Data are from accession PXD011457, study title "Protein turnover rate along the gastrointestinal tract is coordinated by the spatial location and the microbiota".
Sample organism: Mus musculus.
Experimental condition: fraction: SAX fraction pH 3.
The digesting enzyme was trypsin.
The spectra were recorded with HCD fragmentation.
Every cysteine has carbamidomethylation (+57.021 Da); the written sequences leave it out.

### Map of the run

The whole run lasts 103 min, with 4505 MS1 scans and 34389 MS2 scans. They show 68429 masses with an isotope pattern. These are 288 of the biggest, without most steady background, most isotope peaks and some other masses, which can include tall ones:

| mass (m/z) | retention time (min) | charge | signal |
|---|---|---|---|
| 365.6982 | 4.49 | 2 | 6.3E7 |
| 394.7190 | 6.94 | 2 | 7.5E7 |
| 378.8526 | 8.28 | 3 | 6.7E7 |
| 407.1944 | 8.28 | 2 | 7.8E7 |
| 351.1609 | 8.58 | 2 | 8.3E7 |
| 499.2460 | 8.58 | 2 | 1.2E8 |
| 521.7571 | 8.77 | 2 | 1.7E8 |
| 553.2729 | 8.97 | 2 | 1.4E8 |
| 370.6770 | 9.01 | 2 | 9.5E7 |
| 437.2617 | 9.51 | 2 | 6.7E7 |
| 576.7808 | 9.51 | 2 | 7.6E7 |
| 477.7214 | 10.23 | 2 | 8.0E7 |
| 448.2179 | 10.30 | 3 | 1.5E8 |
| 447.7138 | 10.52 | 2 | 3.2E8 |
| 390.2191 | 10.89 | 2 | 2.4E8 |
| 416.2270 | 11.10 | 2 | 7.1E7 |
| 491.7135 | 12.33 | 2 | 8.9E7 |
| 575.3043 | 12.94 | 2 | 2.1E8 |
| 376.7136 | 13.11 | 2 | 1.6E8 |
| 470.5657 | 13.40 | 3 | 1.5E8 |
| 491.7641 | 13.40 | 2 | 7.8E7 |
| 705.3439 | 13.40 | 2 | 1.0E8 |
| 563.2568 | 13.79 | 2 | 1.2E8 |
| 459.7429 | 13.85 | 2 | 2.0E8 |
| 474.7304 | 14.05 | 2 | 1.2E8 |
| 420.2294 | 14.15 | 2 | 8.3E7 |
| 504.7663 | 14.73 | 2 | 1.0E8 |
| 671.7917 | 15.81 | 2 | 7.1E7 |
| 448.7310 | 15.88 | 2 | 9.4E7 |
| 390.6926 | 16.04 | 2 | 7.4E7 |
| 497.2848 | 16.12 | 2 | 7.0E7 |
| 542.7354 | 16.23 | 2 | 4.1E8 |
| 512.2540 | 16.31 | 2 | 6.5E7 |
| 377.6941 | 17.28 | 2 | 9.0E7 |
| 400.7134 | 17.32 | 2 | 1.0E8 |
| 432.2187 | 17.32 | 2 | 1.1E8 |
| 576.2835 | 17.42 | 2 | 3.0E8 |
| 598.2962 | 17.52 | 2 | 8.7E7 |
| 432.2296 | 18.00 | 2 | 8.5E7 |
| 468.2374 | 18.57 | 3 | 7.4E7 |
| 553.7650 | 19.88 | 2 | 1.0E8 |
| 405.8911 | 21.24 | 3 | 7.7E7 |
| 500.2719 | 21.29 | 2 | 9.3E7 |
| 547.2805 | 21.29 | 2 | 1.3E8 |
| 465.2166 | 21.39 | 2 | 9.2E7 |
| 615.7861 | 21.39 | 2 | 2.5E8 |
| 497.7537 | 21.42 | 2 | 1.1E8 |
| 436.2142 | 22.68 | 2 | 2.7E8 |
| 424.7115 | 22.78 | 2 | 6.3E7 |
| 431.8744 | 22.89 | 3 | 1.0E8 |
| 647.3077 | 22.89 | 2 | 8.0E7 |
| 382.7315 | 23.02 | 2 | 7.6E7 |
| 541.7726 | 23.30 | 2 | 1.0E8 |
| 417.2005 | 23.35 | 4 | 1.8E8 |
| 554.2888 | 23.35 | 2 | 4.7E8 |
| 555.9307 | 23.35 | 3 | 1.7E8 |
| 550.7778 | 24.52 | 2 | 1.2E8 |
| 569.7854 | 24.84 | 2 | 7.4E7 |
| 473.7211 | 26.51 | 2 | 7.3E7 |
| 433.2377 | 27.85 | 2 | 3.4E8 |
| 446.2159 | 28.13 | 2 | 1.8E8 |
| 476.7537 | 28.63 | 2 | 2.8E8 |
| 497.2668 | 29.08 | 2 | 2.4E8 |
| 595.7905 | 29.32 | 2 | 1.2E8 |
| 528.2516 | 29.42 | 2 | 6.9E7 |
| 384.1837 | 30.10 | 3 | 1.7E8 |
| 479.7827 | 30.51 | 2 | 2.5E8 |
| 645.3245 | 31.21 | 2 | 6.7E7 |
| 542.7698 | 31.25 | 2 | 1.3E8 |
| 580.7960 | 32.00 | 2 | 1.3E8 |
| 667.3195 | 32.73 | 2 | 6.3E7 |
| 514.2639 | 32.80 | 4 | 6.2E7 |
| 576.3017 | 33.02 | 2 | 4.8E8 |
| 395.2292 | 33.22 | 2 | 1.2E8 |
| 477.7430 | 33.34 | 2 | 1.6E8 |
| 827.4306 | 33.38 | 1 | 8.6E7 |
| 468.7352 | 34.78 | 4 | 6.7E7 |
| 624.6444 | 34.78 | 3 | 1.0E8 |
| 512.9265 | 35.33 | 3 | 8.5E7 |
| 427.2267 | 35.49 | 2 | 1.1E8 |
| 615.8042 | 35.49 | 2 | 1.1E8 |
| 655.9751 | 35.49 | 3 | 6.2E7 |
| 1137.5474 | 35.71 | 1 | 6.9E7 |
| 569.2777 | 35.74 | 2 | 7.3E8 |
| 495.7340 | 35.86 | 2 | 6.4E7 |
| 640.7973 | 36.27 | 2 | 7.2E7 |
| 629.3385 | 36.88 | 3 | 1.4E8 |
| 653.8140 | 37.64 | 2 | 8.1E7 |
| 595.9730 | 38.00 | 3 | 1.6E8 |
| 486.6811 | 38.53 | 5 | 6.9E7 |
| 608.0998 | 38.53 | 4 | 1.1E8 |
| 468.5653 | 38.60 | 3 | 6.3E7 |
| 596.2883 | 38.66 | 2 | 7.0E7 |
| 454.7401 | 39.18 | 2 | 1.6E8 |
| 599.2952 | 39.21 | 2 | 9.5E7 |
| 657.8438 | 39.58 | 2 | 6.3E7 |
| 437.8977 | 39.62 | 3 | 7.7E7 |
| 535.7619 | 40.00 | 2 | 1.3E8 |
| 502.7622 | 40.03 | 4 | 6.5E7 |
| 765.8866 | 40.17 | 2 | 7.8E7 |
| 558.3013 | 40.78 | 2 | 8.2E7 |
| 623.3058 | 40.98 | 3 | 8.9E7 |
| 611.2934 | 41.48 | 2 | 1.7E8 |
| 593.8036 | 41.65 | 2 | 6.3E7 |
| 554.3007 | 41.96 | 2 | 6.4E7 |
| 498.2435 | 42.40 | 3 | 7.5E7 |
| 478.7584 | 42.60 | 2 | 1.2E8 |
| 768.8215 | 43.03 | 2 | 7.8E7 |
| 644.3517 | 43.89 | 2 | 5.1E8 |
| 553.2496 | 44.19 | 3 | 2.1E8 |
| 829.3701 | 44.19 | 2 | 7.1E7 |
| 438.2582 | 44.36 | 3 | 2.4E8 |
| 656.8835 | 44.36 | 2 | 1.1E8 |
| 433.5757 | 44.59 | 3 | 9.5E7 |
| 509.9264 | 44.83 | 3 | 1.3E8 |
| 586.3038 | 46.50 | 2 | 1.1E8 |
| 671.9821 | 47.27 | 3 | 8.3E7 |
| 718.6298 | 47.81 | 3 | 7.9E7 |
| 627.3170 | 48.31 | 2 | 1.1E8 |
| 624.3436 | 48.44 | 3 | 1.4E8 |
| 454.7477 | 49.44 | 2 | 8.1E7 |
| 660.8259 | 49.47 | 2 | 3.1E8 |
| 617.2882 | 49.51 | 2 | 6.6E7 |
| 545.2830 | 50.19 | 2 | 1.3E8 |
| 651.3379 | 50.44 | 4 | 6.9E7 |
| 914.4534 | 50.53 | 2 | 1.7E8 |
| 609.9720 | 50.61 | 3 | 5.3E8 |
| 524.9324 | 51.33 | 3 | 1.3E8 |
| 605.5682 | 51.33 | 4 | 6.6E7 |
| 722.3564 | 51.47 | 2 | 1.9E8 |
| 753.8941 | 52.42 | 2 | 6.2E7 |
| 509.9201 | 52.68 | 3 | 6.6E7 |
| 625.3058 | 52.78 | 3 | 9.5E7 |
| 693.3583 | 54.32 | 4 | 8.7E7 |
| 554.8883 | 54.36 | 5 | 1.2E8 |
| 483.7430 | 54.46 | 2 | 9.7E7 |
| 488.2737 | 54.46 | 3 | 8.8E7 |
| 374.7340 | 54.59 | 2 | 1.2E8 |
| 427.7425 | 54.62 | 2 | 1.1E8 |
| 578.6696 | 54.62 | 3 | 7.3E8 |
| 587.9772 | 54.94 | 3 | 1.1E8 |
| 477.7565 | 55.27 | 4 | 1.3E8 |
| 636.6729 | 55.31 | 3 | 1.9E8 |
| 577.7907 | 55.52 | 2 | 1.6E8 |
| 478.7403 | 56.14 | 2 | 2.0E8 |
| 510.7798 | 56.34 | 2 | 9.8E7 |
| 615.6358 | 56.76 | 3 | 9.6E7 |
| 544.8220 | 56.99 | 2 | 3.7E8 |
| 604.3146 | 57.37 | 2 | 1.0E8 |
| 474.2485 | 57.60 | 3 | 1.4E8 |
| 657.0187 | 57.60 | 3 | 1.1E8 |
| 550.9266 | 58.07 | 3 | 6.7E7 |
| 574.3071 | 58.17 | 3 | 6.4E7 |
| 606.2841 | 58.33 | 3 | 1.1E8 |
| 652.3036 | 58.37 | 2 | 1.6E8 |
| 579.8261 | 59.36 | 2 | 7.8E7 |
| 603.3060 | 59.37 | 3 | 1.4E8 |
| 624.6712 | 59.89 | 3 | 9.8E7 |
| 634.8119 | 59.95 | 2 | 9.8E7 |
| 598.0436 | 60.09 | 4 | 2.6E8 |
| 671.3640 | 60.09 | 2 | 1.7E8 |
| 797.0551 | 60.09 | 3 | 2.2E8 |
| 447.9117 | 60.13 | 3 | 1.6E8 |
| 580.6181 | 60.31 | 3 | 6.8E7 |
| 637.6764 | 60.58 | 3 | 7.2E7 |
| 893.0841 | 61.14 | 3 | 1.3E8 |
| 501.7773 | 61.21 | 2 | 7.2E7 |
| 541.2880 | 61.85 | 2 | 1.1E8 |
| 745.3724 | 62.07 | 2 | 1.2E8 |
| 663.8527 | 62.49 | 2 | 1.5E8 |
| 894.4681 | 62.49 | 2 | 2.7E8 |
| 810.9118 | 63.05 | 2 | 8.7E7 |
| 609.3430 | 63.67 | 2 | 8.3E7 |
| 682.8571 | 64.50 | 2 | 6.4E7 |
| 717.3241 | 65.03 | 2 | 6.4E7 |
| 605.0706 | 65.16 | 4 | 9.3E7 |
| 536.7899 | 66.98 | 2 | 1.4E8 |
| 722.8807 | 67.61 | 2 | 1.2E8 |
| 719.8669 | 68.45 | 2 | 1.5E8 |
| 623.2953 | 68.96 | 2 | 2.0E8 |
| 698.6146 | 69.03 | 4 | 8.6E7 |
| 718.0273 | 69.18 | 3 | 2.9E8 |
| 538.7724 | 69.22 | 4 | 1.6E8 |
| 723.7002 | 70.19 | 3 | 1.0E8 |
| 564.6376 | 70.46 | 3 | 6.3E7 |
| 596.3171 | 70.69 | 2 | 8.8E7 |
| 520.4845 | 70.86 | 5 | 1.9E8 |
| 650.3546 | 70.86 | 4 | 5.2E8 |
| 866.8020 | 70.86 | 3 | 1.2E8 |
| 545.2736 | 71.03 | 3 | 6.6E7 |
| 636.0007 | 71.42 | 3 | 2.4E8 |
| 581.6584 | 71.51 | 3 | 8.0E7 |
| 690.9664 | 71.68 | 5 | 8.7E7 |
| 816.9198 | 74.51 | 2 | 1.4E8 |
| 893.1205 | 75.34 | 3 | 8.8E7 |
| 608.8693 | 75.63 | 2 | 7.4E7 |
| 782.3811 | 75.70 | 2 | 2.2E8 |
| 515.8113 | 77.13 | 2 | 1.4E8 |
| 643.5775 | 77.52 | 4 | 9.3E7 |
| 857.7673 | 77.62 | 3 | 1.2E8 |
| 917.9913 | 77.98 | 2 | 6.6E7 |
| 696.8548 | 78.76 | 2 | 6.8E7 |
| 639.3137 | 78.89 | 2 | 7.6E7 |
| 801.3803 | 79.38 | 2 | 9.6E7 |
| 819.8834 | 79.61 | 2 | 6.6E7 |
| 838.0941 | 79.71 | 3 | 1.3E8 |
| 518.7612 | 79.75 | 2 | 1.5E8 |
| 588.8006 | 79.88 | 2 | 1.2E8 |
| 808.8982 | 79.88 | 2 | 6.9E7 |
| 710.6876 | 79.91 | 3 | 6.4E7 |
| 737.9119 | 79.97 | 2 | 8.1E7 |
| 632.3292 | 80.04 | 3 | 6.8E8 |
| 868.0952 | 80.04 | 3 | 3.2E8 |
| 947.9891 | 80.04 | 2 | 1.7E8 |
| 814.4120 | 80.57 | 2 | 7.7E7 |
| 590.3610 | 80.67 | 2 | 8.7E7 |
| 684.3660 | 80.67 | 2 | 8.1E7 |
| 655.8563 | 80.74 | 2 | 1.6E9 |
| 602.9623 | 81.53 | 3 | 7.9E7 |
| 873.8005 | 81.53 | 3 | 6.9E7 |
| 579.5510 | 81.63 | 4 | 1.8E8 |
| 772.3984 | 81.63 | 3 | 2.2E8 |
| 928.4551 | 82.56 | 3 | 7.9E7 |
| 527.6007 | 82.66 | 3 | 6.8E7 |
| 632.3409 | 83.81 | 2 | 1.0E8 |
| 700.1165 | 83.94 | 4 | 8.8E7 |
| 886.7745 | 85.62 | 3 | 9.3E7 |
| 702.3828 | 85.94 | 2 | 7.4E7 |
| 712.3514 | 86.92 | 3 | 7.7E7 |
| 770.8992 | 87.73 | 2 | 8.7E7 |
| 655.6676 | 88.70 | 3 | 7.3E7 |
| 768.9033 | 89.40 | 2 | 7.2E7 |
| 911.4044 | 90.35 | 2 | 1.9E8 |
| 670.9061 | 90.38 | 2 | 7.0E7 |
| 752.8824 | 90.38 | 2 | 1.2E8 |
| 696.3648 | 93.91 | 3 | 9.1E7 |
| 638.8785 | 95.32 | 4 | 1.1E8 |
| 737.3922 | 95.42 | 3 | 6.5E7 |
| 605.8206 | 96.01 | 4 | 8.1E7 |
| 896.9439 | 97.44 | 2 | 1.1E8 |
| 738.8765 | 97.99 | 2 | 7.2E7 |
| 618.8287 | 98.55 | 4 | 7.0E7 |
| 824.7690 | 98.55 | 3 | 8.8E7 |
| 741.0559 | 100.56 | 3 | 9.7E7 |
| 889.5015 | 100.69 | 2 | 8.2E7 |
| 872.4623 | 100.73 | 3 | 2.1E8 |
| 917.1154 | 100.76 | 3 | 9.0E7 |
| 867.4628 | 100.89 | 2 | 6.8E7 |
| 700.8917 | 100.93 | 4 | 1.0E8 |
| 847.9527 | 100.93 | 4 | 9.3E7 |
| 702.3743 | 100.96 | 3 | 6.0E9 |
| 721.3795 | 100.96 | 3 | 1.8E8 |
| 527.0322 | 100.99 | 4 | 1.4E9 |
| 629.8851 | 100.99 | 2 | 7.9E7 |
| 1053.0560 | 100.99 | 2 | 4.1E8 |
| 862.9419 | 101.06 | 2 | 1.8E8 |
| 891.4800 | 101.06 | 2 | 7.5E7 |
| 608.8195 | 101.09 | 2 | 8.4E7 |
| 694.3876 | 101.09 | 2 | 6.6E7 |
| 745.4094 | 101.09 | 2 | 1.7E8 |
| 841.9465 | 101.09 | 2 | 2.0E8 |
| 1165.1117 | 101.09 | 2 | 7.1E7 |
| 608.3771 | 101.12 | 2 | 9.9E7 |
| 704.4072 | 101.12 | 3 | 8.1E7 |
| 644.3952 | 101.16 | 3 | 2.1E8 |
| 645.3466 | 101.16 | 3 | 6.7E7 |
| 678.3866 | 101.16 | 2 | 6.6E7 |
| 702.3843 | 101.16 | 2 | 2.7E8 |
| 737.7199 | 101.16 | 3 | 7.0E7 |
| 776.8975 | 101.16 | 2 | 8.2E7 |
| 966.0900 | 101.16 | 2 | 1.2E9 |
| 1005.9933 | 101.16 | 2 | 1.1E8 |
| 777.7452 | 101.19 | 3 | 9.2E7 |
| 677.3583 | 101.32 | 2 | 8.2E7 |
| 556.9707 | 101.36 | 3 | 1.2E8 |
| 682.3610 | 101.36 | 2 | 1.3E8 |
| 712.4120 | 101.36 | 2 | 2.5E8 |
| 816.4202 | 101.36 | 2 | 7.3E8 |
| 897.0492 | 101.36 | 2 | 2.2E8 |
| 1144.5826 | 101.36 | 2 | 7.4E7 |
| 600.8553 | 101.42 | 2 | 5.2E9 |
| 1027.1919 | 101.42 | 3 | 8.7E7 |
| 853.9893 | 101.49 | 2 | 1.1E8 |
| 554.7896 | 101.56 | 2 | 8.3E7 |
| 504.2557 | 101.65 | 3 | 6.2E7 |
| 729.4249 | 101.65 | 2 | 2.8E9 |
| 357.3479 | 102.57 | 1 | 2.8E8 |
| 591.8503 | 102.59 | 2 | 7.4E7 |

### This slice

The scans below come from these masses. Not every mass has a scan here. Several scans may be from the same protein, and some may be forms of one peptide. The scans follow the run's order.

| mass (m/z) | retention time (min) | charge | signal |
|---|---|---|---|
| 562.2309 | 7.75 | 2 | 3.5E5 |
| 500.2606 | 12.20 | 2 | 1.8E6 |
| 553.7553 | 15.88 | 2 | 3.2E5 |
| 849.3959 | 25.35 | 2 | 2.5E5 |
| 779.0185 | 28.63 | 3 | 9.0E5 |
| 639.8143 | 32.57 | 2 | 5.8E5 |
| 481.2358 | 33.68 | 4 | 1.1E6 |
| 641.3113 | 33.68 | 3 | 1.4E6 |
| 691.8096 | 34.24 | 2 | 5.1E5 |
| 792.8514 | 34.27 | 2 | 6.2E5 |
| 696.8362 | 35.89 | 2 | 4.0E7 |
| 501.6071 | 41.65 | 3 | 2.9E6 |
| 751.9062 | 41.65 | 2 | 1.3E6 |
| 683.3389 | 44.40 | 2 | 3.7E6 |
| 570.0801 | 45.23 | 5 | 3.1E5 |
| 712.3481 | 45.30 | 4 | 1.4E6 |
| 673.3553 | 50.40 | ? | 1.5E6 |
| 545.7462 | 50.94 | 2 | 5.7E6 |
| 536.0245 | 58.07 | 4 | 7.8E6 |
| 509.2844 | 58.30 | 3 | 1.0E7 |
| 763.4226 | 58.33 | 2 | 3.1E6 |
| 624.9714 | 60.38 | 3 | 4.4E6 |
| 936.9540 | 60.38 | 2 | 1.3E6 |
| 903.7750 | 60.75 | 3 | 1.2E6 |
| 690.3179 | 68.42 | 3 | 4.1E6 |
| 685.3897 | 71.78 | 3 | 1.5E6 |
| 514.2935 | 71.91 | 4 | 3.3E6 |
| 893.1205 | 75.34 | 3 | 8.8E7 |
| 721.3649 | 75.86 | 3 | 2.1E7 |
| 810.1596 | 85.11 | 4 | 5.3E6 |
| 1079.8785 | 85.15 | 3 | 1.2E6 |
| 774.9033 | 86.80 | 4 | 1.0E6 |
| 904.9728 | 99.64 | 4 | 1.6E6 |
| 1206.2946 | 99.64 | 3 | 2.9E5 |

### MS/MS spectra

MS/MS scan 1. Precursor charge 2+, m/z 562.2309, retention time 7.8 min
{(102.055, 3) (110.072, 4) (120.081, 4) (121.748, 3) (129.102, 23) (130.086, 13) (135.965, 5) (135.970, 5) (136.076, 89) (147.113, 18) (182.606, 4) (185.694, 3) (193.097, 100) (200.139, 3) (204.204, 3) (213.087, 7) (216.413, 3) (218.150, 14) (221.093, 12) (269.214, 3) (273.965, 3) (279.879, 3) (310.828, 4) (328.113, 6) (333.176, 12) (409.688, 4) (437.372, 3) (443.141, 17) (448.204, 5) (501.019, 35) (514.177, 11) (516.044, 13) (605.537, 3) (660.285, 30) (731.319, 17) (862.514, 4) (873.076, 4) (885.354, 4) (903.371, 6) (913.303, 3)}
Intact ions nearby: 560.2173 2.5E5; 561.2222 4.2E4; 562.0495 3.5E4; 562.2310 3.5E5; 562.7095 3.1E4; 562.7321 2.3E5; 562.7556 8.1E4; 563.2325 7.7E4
Top hit: GYGDAPDDDAK 99%
Source protein: DNA helicase B (Helb, Q6NVF4)
Annotated peaks: 129.102 [y1-H2O], 130.086 [y1-NH3], 136.076 [imm Y], 147.113 [y1], 193.097 [a2], 200.139 [y2-H2O], 213.087 [int PD], 218.150 [y2], 221.093 [b2], 328.113 [int PDD], 333.176 [y3], 443.141 [int PDDD], 448.204 [y4], 514.177 [int PDDDA], 660.285 [y6], 731.319 [y7], 885.354 [y9-H2O], 903.371 [y9]

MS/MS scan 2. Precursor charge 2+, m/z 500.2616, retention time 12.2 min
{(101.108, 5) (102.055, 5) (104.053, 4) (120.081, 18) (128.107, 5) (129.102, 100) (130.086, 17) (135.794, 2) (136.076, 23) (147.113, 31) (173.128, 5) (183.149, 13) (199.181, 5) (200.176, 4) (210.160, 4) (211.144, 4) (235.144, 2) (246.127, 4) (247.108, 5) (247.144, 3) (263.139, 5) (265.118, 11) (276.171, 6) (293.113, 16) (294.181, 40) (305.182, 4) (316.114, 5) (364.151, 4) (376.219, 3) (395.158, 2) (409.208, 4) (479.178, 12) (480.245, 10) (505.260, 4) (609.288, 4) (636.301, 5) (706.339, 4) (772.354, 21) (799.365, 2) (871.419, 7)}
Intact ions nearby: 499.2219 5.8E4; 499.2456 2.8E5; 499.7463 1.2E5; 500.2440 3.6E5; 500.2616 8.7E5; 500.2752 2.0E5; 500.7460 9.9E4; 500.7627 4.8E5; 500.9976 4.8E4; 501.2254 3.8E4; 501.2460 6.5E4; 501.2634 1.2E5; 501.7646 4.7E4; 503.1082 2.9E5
Top hit: KVYEADFK 99%
Source protein: Transcription factor A, mitochondrial (Tfam, P40630)
Annotated peaks: 101.108 [a1], 102.055 [imm E], 120.081 [imm F], 129.102 [y1-H2O], 130.086 [y1-NH3], 136.076 [imm Y], 147.113 [y1], 200.176 [a2], 210.160 [b2-H2O], 211.144 [b2-NH3], 235.144 [int VY-CO], 263.139 [int VY], 265.118 [int YE-CO], 276.171 [y2-H2O], 293.113 [int YE], 294.181 [y2], 316.114 [int EAD], 364.151 [int YEA], 409.208 [y3], 479.178 [int YEAD], 480.245 [y4], 609.288 [y5], 706.339 [b6], 772.354 [y6], 871.419 [y7]

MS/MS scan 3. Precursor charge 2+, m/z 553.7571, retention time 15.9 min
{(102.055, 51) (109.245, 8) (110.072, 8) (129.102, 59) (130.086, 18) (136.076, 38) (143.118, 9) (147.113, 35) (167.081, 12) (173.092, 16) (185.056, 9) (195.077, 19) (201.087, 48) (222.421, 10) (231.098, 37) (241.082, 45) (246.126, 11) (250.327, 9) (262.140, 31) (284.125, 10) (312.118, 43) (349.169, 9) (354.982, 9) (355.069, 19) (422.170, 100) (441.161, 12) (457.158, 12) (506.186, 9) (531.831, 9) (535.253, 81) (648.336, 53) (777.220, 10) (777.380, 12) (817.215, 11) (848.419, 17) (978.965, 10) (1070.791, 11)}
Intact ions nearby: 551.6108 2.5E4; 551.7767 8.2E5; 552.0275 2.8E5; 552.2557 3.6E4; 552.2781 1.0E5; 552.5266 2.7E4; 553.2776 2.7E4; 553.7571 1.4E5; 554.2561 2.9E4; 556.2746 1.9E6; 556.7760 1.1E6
Top hit: EEAEIICDK 99%
Source protein: N-acylneuraminate-9-phosphatase (Nanp, Q9CPT3)
Annotated peaks: 102.055 [a1], 129.102 [y1-H2O], 130.086 [y1-NH3], 147.113 [y1], 173.092 [int EA-CO], 201.087 [int EA], 231.098 [a2], 241.082 [b2-H2O], 262.140 [y2], 312.118 [b3-H2O], 422.170 [y3], 441.161 [b4-H2O], 535.253 [y4], 648.336 [y5], 777.380 [y6], 848.419 [y7]

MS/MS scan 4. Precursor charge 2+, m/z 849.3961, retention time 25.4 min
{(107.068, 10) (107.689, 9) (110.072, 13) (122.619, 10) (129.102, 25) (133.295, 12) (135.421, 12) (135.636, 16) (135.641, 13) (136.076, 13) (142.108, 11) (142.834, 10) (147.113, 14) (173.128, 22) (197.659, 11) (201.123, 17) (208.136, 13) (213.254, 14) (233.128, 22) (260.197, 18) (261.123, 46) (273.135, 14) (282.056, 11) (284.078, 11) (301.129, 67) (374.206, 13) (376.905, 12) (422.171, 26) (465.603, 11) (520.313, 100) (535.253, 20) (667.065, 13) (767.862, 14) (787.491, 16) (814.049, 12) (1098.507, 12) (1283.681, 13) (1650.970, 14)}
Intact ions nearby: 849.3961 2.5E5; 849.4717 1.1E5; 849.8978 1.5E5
Compared with scan 3, this peptide measures about 591.28 Da heavier. Shared peaks include that scan's y1, y3 and y4.
Top hit: YHYKEEAEIICDK 90%
Source protein: N-acylneuraminate-9-phosphatase (Nanp, Q9CPT3)
Annotated peaks: 110.072 [imm H], 129.102 [y1-H2O], 136.076 [imm Y], 147.113 [y1], 273.135 [a2], 301.129 [b2], 422.171 [y3], 535.253 [y4], 767.862 [y12++]

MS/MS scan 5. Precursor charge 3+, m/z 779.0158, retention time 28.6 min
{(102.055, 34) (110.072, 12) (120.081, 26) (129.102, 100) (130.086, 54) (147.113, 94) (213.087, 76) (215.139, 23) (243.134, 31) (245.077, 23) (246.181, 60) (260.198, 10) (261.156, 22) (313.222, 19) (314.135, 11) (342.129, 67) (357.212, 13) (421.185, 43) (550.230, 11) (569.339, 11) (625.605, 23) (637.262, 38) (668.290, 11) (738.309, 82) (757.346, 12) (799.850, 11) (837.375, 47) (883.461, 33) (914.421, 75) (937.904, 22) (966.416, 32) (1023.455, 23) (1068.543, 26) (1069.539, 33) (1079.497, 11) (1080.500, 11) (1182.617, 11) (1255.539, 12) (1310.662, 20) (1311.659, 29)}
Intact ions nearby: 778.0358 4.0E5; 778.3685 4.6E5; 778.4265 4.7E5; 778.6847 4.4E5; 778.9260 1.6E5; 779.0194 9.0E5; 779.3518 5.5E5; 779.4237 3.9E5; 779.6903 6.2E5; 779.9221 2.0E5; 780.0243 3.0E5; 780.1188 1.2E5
Top hit: KAIEDEGGNPDEIEVTSECNK picked at isotope +1 90%
Source protein: Scaffold attachment factor B1 (Safb, D3YXK2)
Annotated peaks: 102.055 [imm E], 129.102 [y1-H2O], 130.086 [y1-NH3], 147.113 [y1], 213.087 [int PD], 215.139 [int IE-CO], 243.134 [int IE], 245.077 [int ED], 261.156 [y2], 313.222 [b3], 342.129 [int PDE], 421.185 [y3], 550.230 [y4], 637.262 [y5], 738.309 [y6], 837.375 [y7], 914.421 [b9], 966.416 [y8], 1079.497 [y9], 1080.500 [y9 isotope], 1255.539 [b12]

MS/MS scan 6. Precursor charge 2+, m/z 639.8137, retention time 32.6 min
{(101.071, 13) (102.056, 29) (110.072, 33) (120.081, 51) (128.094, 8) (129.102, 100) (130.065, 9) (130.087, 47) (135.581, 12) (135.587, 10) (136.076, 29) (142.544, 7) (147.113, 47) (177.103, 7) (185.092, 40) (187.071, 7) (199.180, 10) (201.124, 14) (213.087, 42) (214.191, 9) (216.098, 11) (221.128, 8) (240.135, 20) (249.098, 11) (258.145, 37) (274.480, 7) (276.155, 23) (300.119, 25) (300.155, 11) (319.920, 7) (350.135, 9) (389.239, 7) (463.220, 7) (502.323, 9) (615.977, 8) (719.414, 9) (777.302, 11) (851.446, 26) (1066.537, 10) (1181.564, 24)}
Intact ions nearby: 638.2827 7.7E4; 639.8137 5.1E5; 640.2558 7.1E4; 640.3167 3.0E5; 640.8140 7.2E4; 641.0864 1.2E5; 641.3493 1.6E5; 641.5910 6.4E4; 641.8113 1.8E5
Top hit: PDSQYGELIEK 99%
Source protein: UMP-CMP kinase (Cmpk1, Q9DBP5)
Annotated peaks: 101.071 [imm Q], 102.056 [imm E], 129.102 [y1-H2O], 130.087 [y1-NH3], 136.076 [imm Y], 147.113 [y1], 185.092 [a2], 187.071 [int GE], 213.087 [b2], 216.098 [int SQ], 258.145 [y2-H2O], 276.155 [y2], 300.119 [b3], 300.155 [int GEL], 350.135 [int YGE], 389.239 [y3], 463.220 [int YGEL], 502.323 [y4], 777.302 [b7], 851.446 [y7], 1066.537 [y9], 1181.564 [y10]

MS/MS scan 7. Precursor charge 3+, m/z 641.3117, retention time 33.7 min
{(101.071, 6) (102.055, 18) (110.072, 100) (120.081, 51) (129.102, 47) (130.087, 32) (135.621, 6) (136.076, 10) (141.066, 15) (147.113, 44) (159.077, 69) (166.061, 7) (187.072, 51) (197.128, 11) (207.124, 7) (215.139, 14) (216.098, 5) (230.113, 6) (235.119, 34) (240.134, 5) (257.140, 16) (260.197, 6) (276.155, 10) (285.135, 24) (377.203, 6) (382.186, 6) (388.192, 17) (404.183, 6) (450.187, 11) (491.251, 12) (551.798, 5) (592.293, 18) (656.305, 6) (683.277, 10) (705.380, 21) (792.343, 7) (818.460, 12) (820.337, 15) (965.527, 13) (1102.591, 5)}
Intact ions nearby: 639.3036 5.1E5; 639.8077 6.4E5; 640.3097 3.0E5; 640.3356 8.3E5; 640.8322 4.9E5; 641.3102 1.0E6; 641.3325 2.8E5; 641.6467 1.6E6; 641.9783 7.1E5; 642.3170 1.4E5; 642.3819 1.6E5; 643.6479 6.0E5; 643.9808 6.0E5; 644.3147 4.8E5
Top hit: DADPHFHHFLLSQTEK 99%
Source protein: Cytokine-like nuclear factor N-PAC (Glyr1, Q922P9)
Annotated peaks: 101.071 [imm Q], 102.055 [imm E], 110.072 [imm H], 120.081 [imm F], 129.102 [y1-H2O], 130.087 [y1-NH3], 147.113 [y1], 159.077 [a2], 187.072 [b2], 207.124 [int PH-CO], 216.098 [int SQ], 230.113 [int QT], 235.119 [int PH], 257.140 [int HF-CO], 276.155 [y2], 285.135 [int HF], 377.203 [y3], 382.186 [int PHF], 551.798 [y9++], 592.293 [y5], 656.305 [int PHFHH], 683.277 [b6], 705.380 [y6], 792.343 [a7], 818.460 [y7], 820.337 [b7], 965.527 [y8], 1102.591 [y9]

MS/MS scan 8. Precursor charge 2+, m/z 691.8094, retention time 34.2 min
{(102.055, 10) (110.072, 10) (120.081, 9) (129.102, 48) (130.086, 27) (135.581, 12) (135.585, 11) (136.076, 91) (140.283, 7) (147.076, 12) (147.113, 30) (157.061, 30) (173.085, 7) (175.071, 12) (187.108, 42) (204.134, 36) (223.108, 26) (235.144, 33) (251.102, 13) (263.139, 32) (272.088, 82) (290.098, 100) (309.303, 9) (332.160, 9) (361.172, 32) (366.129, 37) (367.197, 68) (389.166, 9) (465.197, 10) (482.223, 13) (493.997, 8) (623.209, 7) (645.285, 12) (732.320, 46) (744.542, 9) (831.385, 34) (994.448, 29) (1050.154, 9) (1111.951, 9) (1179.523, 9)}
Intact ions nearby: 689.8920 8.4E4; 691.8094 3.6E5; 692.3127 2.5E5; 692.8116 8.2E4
Top hit: SSDVYVSYDYGK 99%
Source protein: Sortilin-related receptor (Sorl1, O88307)
Annotated peaks: 129.102 [y1-H2O], 130.086 [y1-NH3], 136.076 [imm Y], 147.076 [a2], 147.113 [y1], 157.061 [b2-H2O], 175.071 [b2], 187.108 [y2-NH3], 204.134 [y2], 223.108 [int SY-CO], 235.144 [int VY-CO], 251.102 [int SY], 263.139 [int VY], 272.088 [b3-H2O], 290.098 [b3], 361.172 [a4], 366.129 [int SYD], 367.197 [y3], 389.166 [b4], 465.197 [y4-NH3], 482.223 [y4], 645.285 [y5], 732.320 [y6], 831.385 [y7], 994.448 [y8]

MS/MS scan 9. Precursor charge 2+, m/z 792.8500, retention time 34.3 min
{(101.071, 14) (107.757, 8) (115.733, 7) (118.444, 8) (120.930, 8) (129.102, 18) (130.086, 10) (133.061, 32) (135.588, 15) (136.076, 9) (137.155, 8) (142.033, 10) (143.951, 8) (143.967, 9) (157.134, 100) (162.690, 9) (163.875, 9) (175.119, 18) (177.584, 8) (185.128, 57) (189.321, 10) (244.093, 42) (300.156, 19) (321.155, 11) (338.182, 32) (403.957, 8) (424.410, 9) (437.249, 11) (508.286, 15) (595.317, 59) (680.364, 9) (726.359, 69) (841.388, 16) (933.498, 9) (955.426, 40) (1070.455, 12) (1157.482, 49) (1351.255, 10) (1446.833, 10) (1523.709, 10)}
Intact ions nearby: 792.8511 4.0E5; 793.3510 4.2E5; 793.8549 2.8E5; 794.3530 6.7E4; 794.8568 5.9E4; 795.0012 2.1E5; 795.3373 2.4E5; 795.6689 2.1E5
Top hit: ALDQSDNDMSAVYR 99%
Source protein: Cytokine-like nuclear factor N-PAC (Glyr1, Q922P9)
Annotated peaks: 101.071 [imm Q], 136.076 [imm Y], 157.134 [a2], 175.119 [y1], 185.128 [b2], 244.093 [int DQ], 300.156 [b3], 321.155 [y2-NH3], 338.182 [y2], 437.249 [y3], 508.286 [y4], 595.317 [y5], 726.359 [y6], 841.388 [y7], 955.426 [y8], 1070.455 [y9], 1157.482 [y10]

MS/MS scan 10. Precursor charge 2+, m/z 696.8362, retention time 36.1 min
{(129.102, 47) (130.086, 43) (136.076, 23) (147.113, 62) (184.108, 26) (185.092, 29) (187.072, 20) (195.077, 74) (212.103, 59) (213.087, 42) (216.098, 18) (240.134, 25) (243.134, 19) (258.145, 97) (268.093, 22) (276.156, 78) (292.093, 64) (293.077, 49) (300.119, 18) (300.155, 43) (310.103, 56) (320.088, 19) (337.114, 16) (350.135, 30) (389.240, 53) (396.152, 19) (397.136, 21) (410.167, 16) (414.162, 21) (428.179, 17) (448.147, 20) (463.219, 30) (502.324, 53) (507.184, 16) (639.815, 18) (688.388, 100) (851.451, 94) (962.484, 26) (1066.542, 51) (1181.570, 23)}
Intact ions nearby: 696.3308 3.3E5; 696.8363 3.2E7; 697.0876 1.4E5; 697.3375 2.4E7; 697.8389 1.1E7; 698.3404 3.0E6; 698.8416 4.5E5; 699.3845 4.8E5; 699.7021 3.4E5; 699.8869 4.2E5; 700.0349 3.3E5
Against scan 6, this peptide measures about 114.04 Da heavier. Shared peaks include that scan's y1, y2, y3, y4, y7, y9 and y10. Moved by the same mass: scan 6's b3 to 414.162 (b4 here).
Top hit: NPDSQYGELIEK 99%
Source protein: UMP-CMP kinase (Cmpk1, Q9DBP5)
Annotated peaks: 129.102 [y1-H2O], 130.086 [y1-NH3], 136.076 [imm Y], 147.113 [y1], 184.108 [a2], 185.092 [int PD-CO], 187.072 [int GE], 195.077 [b2-NH3], 212.103 [b2], 213.087 [int PD], 216.098 [int SQ], 243.134 [int EL], 258.145 [y2-H2O], 276.156 [y2], 300.119 [int PDS], 300.155 [int GEL], 310.103 [b3-NH3], 350.135 [int YGE], 389.240 [y3], 396.152 [b4-H2O], 397.136 [b4-NH3], 414.162 [b4], 428.179 [int PDSQ], 463.219 [int YGEL], 502.324 [y4], 639.815 [y11++], 688.388 [y6], 851.451 [y7], 962.484 [y8-NH3], 1066.542 [y9], 1181.570 [y10]

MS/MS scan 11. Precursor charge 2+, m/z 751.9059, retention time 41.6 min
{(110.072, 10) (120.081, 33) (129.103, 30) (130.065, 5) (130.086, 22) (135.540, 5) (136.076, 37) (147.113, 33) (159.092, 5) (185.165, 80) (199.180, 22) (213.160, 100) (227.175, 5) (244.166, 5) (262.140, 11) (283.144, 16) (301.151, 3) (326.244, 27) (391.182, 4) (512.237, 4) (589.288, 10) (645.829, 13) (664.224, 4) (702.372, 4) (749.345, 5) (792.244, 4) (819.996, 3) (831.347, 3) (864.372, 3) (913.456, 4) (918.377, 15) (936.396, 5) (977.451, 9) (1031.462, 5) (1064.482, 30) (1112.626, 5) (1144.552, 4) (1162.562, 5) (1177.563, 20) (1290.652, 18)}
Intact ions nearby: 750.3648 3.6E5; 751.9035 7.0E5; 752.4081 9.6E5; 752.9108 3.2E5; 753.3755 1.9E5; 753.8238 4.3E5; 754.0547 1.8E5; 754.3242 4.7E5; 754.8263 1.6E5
Top hit: VIILSLDRSDEDK 99%
Source protein: Eukaryotic translation initiation factor 4 gamma 2 (Eif4g2, Q62448)
Annotated peaks: 129.103 [y1-H2O], 130.086 [y1-NH3], 147.113 [y1], 185.165 [a2], 199.180 [int II-CO], 213.160 [b2], 227.175 [int II], 262.140 [y2], 326.244 [b3], 391.182 [y3], 589.288 [y10++], 645.829 [y11++], 702.372 [y12++], 749.345 [y6], 864.372 [y7], 977.451 [y8], 1064.482 [y9], 1112.626 [b10], 1177.563 [y10], 1290.652 [y11]

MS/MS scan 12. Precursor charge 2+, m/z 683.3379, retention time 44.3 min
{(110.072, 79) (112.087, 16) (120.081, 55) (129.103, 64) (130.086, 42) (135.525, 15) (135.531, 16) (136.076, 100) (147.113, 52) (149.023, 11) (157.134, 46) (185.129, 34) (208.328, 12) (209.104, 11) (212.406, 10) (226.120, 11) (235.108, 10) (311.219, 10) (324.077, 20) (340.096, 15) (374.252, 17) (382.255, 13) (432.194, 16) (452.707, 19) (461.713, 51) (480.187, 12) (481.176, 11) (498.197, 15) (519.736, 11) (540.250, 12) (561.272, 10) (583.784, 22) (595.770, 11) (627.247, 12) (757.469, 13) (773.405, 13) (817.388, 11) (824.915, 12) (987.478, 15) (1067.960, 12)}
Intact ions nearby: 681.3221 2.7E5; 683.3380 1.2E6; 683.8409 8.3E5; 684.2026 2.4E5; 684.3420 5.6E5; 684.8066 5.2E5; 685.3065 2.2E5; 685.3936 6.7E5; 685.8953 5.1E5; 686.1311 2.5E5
Top hit: unknown

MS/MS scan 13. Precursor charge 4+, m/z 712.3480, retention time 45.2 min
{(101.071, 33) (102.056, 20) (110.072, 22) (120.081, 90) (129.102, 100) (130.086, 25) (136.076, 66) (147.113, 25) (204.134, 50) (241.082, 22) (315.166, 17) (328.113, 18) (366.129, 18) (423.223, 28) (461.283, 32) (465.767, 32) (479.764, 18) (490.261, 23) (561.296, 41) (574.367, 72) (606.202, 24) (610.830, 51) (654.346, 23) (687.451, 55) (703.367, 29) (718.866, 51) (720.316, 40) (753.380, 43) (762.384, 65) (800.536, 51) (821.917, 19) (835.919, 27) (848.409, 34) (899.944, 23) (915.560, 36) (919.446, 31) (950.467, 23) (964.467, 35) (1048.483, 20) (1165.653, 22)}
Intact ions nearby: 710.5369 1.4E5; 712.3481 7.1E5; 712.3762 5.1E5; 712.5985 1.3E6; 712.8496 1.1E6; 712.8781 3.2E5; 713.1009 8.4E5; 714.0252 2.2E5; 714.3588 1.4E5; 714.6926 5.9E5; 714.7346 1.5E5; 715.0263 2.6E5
Top hit: RPRSAYNIYVSESFQEAKDDSAQGK 99%
Source protein: Transcription factor A, mitochondrial (Tfam, P40630)
Annotated peaks: 101.071 [imm Q], 102.056 [imm E], 120.081 [imm F], 129.102 [y1-H2O], 130.086 [y1-NH3], 136.076 [imm Y], 147.113 [y1], 204.134 [y2], 315.166 [y3-NH3], 423.223 [b7++], 479.764 [b8++], 490.261 [y5], 561.296 [b9++], 610.830 [b10++], 654.346 [b11++], 718.866 [b12++], 720.316 [y7], 753.380 [b13-H2O++], 762.384 [b13++], 835.919 [b14++], 848.409 [y8], 899.944 [b15++], 919.446 [y9], 964.467 [b16++], 1048.483 [y10]

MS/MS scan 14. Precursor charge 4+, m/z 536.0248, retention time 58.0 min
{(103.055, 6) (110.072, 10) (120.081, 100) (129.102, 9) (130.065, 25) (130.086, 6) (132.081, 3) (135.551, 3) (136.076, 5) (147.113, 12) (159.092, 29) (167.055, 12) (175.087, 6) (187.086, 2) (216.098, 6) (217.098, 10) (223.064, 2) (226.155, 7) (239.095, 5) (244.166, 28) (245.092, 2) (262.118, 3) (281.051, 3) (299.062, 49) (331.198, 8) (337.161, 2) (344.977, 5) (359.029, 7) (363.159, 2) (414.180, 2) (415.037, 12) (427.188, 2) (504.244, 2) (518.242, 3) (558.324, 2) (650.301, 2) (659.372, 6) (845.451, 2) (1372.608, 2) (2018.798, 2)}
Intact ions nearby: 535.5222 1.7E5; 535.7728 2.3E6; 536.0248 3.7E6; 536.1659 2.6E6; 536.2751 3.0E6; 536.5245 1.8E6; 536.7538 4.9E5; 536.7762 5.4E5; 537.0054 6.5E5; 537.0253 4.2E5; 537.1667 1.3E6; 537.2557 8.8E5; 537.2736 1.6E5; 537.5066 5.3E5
Top hit: FNGGGHINHTIFWTNLSPK picked at isotope +1 90%
Source protein: Superoxide dismutase [Mn], mitochondrial (Sod2, P09671)
Annotated peaks: 110.072 [imm H], 120.081 [imm F], 129.102 [y1-H2O], 130.086 [y1-NH3], 147.113 [y1], 159.092 [imm W], 216.098 [int TN], 226.155 [y2-H2O], 244.166 [y2], 245.092 [b2-NH3], 262.118 [b2], 331.198 [y3], 518.242 [b10++], 558.324 [y5], 659.372 [y6], 845.451 [y7]

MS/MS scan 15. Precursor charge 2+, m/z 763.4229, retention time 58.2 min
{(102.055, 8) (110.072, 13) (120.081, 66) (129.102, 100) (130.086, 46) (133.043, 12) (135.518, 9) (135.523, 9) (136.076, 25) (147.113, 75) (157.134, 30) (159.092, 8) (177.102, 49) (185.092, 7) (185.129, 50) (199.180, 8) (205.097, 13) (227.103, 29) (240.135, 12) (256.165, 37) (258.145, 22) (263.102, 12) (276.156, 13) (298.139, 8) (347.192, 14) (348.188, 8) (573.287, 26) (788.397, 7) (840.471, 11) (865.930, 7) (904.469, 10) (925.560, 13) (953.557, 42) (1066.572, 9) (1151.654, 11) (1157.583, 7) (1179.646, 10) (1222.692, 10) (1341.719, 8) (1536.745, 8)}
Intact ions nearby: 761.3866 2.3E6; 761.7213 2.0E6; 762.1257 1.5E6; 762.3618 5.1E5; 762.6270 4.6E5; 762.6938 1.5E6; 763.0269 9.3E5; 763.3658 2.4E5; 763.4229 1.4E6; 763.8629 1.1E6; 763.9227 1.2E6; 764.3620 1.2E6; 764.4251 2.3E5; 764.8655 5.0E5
Top hit: IAALWRELPEAEK 99%
Source protein: Transcription factor A, mitochondrial (Tfam, P40630)
Annotated peaks: 102.055 [imm E], 129.102 [y1-H2O], 130.086 [y1-NH3], 147.113 [y1], 157.134 [a2], 159.092 [imm W], 185.129 [b2], 227.103 [int PE], 256.165 [b3], 258.145 [y2-H2O], 276.156 [y2], 298.139 [int PEA], 347.192 [y3], 573.287 [y5], 840.471 [b7], 925.560 [a8], 953.557 [b8], 1151.654 [a10], 1157.583 [y9], 1179.646 [b10], 1341.719 [y11]

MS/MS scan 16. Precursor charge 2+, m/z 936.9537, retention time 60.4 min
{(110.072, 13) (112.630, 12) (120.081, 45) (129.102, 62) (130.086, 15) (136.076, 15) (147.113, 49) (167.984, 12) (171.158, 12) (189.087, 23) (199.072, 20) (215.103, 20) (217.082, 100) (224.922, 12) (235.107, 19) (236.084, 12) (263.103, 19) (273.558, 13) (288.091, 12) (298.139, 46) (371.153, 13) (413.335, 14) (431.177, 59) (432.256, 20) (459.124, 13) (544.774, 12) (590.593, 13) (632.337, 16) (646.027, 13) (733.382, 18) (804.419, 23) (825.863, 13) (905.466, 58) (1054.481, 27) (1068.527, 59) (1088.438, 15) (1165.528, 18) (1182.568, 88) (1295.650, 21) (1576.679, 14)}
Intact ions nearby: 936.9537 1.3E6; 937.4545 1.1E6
Top hit: DTVDFLNYTATAEERK 99%
Source protein: Epidermal growth factor receptor kinase substrate 8 (Eps8, Q08509)
Annotated peaks: 120.081 [imm F], 129.102 [y1-H2O], 130.086 [y1-NH3], 136.076 [imm Y], 147.113 [y1], 189.087 [a2], 199.072 [b2-H2O], 215.103 [int VD], 217.082 [b2], 235.107 [int DF-CO], 263.103 [int DF], 298.139 [b3-H2O], 431.177 [b4], 432.256 [y3], 632.337 [y5], 733.382 [y6], 804.419 [y7], 905.466 [y8], 1068.527 [y9], 1182.568 [y10], 1295.650 [y11]

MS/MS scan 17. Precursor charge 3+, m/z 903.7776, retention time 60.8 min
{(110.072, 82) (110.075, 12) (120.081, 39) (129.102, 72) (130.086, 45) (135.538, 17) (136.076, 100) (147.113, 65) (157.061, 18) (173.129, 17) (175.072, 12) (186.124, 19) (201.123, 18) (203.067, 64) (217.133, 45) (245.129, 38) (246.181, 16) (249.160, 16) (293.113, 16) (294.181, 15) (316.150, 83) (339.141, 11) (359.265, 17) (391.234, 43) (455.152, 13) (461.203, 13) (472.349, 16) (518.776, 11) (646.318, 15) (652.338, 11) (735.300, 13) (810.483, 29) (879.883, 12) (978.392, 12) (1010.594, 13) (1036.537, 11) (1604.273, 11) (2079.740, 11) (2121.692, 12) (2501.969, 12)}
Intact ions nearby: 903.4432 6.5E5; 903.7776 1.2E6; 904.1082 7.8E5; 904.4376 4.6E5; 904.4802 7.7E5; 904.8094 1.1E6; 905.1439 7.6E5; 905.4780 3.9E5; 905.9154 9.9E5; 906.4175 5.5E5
Top hit: SDLYENEYDRNADLTVNSHLIVK picked at isotope +1 90%
Source protein: Protein SON (Son, Q9QX47)
Annotated peaks: 110.072 [imm H], 129.102 [y1-H2O], 130.086 [y1-NH3], 136.076 [imm Y], 147.113 [y1], 173.129 [int TV-CO], 175.072 [a2], 201.123 [int TV], 203.067 [b2], 246.181 [y2], 293.113 [int YE], 316.150 [b3], 339.141 [int NSH], 359.265 [y3], 461.203 [b4-H2O], 472.349 [y4], 810.483 [y7], 1010.594 [y9]

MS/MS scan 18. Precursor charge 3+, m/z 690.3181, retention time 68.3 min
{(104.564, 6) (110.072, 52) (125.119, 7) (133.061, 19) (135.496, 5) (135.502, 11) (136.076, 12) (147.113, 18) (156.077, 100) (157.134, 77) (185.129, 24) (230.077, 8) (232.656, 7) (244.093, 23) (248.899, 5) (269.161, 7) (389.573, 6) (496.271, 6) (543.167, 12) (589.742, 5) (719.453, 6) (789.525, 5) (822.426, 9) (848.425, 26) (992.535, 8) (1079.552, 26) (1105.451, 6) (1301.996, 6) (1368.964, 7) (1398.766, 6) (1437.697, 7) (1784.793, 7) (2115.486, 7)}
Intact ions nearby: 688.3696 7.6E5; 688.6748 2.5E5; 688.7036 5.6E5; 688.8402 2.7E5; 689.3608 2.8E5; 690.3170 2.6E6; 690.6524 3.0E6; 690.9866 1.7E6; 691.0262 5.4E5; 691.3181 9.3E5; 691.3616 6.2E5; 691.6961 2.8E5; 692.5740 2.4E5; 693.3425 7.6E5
Against scan 9, the neutral mass is about 484.25 Da heavier. Shared peaks include scan 9's b2. Moved by the same mass: scan 9's y2 to 822.426 (y6 here), y4 to 992.535 (y8 here).
Top hit: ALDQSDNDMSAVYRAYIH 90%
Source protein: Cytokine-like nuclear factor N-PAC (Glyr1, Q922P9)
Annotated peaks: 110.072 [imm H], 136.076 [imm Y], 156.077 [y1], 157.134 [a2], 185.129 [b2], 230.077 [int DN], 244.093 [int DQ], 269.161 [y2], 822.426 [y6], 992.535 [y8]

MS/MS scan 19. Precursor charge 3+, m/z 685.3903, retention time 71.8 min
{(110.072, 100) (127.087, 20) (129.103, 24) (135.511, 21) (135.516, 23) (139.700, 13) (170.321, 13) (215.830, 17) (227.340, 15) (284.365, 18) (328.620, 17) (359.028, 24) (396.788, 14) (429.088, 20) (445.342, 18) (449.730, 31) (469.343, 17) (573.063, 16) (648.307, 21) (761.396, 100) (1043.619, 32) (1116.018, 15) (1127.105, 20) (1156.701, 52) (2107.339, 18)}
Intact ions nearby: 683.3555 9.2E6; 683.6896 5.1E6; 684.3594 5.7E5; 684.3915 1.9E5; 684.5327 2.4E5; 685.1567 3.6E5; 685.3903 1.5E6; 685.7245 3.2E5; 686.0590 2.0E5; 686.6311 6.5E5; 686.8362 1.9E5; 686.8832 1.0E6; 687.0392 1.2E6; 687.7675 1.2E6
Top hit: RYQEALHLGSQLLRELK 90%
Source protein: 26S proteasome non-ATPase regulatory subunit 11 (Psmd11, Q8BG32)
Annotated peaks: 110.072 [imm H], 129.103 [y1-H2O], 449.730 [b7++], 648.307 [b5], 761.396 [b6], 1043.619 [y9], 1156.701 [y10]

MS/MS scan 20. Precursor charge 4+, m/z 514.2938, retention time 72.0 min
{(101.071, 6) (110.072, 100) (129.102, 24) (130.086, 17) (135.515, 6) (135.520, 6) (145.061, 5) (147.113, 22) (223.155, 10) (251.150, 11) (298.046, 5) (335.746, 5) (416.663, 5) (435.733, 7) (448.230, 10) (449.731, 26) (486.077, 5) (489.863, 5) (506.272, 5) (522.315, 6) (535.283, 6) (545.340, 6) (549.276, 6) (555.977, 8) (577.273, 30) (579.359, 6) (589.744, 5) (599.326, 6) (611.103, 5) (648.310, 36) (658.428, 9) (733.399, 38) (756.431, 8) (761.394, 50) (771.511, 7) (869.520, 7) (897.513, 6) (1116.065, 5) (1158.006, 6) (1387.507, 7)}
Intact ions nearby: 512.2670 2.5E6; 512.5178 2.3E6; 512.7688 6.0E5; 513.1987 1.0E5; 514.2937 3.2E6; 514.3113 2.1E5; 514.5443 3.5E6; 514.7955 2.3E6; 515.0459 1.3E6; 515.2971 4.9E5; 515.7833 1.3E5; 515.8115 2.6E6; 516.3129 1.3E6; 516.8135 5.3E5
The same neutral mass as scan 19, at another charge and at about the same time. Shared peaks include that scan's b5, b6 and b7++.
Top hit: RYQEALHLGSQLLRELK 99%
Source protein: 26S proteasome non-ATPase regulatory subunit 11 (Psmd11, Q8BG32)
Annotated peaks: 101.071 [imm Q], 110.072 [imm H], 129.102 [y1-H2O], 130.086 [y1-NH3], 145.061 [int GS], 147.113 [y1], 223.155 [int LH-CO], 251.150 [int LH], 448.230 [b3], 449.731 [b7++], 506.272 [b8++], 522.315 [y9++], 545.340 [y4], 549.276 [a4], 555.977 [b14+++], 577.273 [b4], 648.310 [b5], 658.428 [y5], 733.399 [a6], 761.394 [b6], 771.511 [y6]

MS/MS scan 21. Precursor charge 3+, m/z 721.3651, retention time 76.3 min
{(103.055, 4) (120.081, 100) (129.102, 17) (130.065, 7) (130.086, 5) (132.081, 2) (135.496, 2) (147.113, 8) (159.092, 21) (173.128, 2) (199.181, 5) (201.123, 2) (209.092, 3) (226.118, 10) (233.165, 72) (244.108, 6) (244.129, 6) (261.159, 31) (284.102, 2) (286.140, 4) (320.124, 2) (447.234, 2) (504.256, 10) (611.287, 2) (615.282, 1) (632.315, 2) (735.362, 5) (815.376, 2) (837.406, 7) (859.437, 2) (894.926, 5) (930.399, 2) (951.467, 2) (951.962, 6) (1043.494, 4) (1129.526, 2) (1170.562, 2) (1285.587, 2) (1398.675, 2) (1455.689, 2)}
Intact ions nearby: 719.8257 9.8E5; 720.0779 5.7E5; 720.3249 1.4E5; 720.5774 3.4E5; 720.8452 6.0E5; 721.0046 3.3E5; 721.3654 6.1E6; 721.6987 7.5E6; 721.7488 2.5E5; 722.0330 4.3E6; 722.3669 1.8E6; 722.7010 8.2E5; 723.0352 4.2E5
Top hit: FLIDGFPRNQDNLQGWNK 99%
Source protein: UMP-CMP kinase (Cmpk1, Q9DBP5)
Annotated peaks: 120.081 [imm F], 129.102 [y1-H2O], 130.086 [y1-NH3], 147.113 [y1], 159.092 [imm W], 233.165 [a2], 244.108 [int GW], 244.129 [y2-NH3], 261.159 [b2], 286.140 [int IDG], 320.124 [int DGF], 447.234 [y3], 504.256 [y4], 611.287 [int PRNQD], 615.282 [y5-NH3], 632.315 [y5], 735.362 [y12++], 837.406 [y14++], 859.437 [y7], 894.926 [y15++], 951.467 [b16++]

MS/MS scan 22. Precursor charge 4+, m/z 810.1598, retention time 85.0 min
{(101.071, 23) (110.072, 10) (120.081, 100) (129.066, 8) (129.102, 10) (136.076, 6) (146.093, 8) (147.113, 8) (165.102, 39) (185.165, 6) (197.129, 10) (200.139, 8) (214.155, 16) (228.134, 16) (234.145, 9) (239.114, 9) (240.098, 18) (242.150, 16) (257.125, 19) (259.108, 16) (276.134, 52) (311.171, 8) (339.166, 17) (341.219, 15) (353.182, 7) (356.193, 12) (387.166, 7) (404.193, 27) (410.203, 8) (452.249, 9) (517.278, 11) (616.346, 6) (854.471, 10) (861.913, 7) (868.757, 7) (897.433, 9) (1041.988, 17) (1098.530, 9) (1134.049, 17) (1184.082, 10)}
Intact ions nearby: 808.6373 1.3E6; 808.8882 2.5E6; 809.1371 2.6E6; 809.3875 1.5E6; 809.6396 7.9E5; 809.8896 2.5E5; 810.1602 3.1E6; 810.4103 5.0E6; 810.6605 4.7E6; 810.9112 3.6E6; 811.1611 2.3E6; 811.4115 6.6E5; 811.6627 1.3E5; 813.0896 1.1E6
Top hit: FQQLVQQVALGTMAHCQNLTDRLSTYSK 90%
Source protein: Elongation factor Ts, mitochondrial (Tsfm, Q9CZR8)
Annotated peaks: 101.071 [imm Q], 110.072 [imm H], 120.081 [imm F], 129.102 [y1-H2O], 136.076 [imm Y], 147.113 [y1], 200.139 [int VQ-CO], 214.155 [int QL-CO], 228.134 [int VQ], 234.145 [y2], 242.150 [int QL], 257.125 [int QQ], 259.108 [b2-NH3], 276.134 [b2], 341.219 [int QLV], 356.193 [int VQQ], 387.166 [b3-NH3], 404.193 [b3], 517.278 [b4], 616.346 [b5], 854.471 [y7], 861.913 [y14++], 897.433 [y15++], 1041.988 [y18++], 1098.530 [y19++], 1134.049 [y20++]

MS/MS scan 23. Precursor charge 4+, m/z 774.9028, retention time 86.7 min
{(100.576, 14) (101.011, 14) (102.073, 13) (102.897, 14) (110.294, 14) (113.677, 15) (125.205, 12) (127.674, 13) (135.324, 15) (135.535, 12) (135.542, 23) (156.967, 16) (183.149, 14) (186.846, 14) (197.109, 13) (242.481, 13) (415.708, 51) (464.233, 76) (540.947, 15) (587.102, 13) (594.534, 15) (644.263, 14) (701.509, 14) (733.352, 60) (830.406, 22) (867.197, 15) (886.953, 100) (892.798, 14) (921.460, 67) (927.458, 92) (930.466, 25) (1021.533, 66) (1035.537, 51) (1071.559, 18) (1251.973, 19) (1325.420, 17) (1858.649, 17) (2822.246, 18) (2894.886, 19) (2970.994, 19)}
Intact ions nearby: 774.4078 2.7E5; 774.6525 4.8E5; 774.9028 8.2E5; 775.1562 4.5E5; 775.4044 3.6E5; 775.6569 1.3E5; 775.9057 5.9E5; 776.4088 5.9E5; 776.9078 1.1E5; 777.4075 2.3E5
Top hit: RREAEALLQSMGLTTDSPIVPPPMSPSSK picked at isotope +1 60%
Source protein: Cytoplasmic dynein 1 intermediate chain 2 (Dync1i2, O88487), if the peptide is right
Annotated peaks: 415.708 [y8++], 464.233 [y9++], 733.352 [y7], 830.406 [y8], 886.953 [b16++], 921.460 [b17-H2O++], 927.458 [y9], 930.466 [b17++], 1035.537 [b19++]

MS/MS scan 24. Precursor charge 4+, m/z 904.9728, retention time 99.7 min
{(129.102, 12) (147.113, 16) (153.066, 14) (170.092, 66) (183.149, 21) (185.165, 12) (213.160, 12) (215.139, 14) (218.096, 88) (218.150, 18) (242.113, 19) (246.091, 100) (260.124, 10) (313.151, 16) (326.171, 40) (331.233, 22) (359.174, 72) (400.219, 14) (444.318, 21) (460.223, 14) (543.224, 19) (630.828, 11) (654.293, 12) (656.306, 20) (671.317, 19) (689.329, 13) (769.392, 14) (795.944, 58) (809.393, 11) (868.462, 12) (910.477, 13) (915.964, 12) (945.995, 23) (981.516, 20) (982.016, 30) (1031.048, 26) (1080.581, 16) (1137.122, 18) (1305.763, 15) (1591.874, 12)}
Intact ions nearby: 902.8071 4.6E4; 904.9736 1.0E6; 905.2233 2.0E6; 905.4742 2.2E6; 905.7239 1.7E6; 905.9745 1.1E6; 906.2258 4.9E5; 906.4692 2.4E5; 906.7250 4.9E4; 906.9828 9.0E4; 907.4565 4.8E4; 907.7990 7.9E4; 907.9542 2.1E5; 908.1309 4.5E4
Top hit: NMITGTAPLDGCILVVAANDGPMPQTREHLLLAK 99%
Source protein: Elongation factor Tu, mitochondrial (Tufm, Q8BFR5)
Annotated peaks: 129.102 [y1-H2O], 147.113 [y1], 185.165 [int LV-CO], 213.160 [int LV], 215.139 [int IT], 218.096 [a2], 218.150 [y2], 242.113 [int TGT-H2O], 246.091 [b2], 260.124 [int TGT], 326.171 [int PLD], 331.233 [y3], 359.174 [b3], 444.318 [y4], 460.223 [b4], 543.224 [int PLDGC], 656.306 [int PLDGCI], 671.317 [b7-H2O], 689.329 [b7], 795.944 [y14++], 868.462 [y24+++], 910.477 [y16++], 945.995 [y17++], 981.516 [y18++], 982.016 [y18++ isotope], 1031.048 [y19++], 1080.581 [y20++], 1137.122 [y21++], 1305.763 [y11]

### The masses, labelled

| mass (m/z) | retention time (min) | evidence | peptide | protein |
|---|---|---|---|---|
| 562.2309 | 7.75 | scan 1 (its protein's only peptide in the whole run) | GYGDAPDDDAK | Helb (rests on one peptide) |
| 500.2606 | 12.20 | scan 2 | KVYEADFK | Tfam |
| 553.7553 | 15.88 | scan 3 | EEAEIICDK | Nanp |
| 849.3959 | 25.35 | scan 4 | YHYKEEAEIICDK | Nanp |
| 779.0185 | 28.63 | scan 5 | KAIEDEGGNPDEIEVTSECNK picked at isotope +1 | Safb |
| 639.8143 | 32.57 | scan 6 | PDSQYGELIEK | Cmpk1 |
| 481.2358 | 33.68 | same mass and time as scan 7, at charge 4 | DADPHFHHFLLSQTEK | Glyr1 |
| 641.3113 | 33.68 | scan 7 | DADPHFHHFLLSQTEK | Glyr1 |
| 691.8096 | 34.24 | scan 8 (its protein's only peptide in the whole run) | SSDVYVSYDYGK | Sorl1 (rests on one peptide) |
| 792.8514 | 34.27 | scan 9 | ALDQSDNDMSAVYR | Glyr1 |
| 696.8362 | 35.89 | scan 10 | NPDSQYGELIEK | Cmpk1 |
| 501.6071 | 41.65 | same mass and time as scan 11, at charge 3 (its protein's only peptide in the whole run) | VIILSLDRSDEDK | Eif4g2 (rests on one peptide) |
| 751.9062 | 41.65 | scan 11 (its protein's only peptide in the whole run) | VIILSLDRSDEDK | Eif4g2 (rests on one peptide) |
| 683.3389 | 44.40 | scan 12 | unknown | - |
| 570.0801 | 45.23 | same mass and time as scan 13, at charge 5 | RPRSAYNIYVSESFQEAKDDSAQGK | Tfam |
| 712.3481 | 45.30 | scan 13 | RPRSAYNIYVSESFQEAKDDSAQGK | Tfam |
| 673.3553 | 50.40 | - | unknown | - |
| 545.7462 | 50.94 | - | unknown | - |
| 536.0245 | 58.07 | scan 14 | FNGGGHINHTIFWTNLSPK picked at isotope +1 | Sod2 |
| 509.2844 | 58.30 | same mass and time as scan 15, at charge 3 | IAALWRELPEAEK | Tfam |
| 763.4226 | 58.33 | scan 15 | IAALWRELPEAEK | Tfam |
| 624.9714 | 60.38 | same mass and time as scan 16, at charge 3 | DTVDFLNYTATAEERK | Eps8 |
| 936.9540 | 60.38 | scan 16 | DTVDFLNYTATAEERK | Eps8 |
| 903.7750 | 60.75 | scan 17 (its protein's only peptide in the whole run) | SDLYENEYDRNADLTVNSHLIVK picked at isotope +1 | Son (rests on one peptide) |
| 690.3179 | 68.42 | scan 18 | ALDQSDNDMSAVYRAYIH | Glyr1 |
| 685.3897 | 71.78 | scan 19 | RYQEALHLGSQLLRELK | Psmd11 |
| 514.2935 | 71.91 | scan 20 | RYQEALHLGSQLLRELK | Psmd11 |
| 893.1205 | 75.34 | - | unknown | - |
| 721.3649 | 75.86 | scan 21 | FLIDGFPRNQDNLQGWNK | Cmpk1 |
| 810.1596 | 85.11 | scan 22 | FQQLVQQVALGTMAHCQNLTDRLSTYSK | Tsfm |
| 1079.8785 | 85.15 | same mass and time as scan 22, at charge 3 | FQQLVQQVALGTMAHCQNLTDRLSTYSK | Tsfm |
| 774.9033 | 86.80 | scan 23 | RREAEALLQSMGLTTDSPIVPPPMSPSSK picked at isotope +1 (uncertain) | Dync1i2, if the peptide is right |
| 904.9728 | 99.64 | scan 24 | NMITGTAPLDGCILVVAANDGPMPQTREHLLLAK | Tufm |
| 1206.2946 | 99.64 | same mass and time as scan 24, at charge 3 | NMITGTAPLDGCILVVAANDGPMPQTREHLLLAK | Tufm |

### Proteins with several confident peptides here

- Scans 2, 13 and 15: 3 peptides of Transcription factor A, mitochondrial (Tfam, P40630). These scans cover residues 83-103 and 156-180 of its 243 residues.
- Scans 3 and 4: 2 peptides of N-acylneuraminate-9-phosphatase (Nanp, Q9CPT3). These scans cover residues 39-51 of its 248 residues.
- Scans 6, 10 and 21: 3 peptides of UMP-CMP kinase (Cmpk1, Q9DBP5). These scans cover residues 44-55 and 89-106 of its 196 residues.
- Scans 7, 9 and 18: 3 peptides of Cytokine-like nuclear factor N-PAC (Glyr1, Q922P9). These scans cover residues 211-226 and 529-546 of its 546 residues.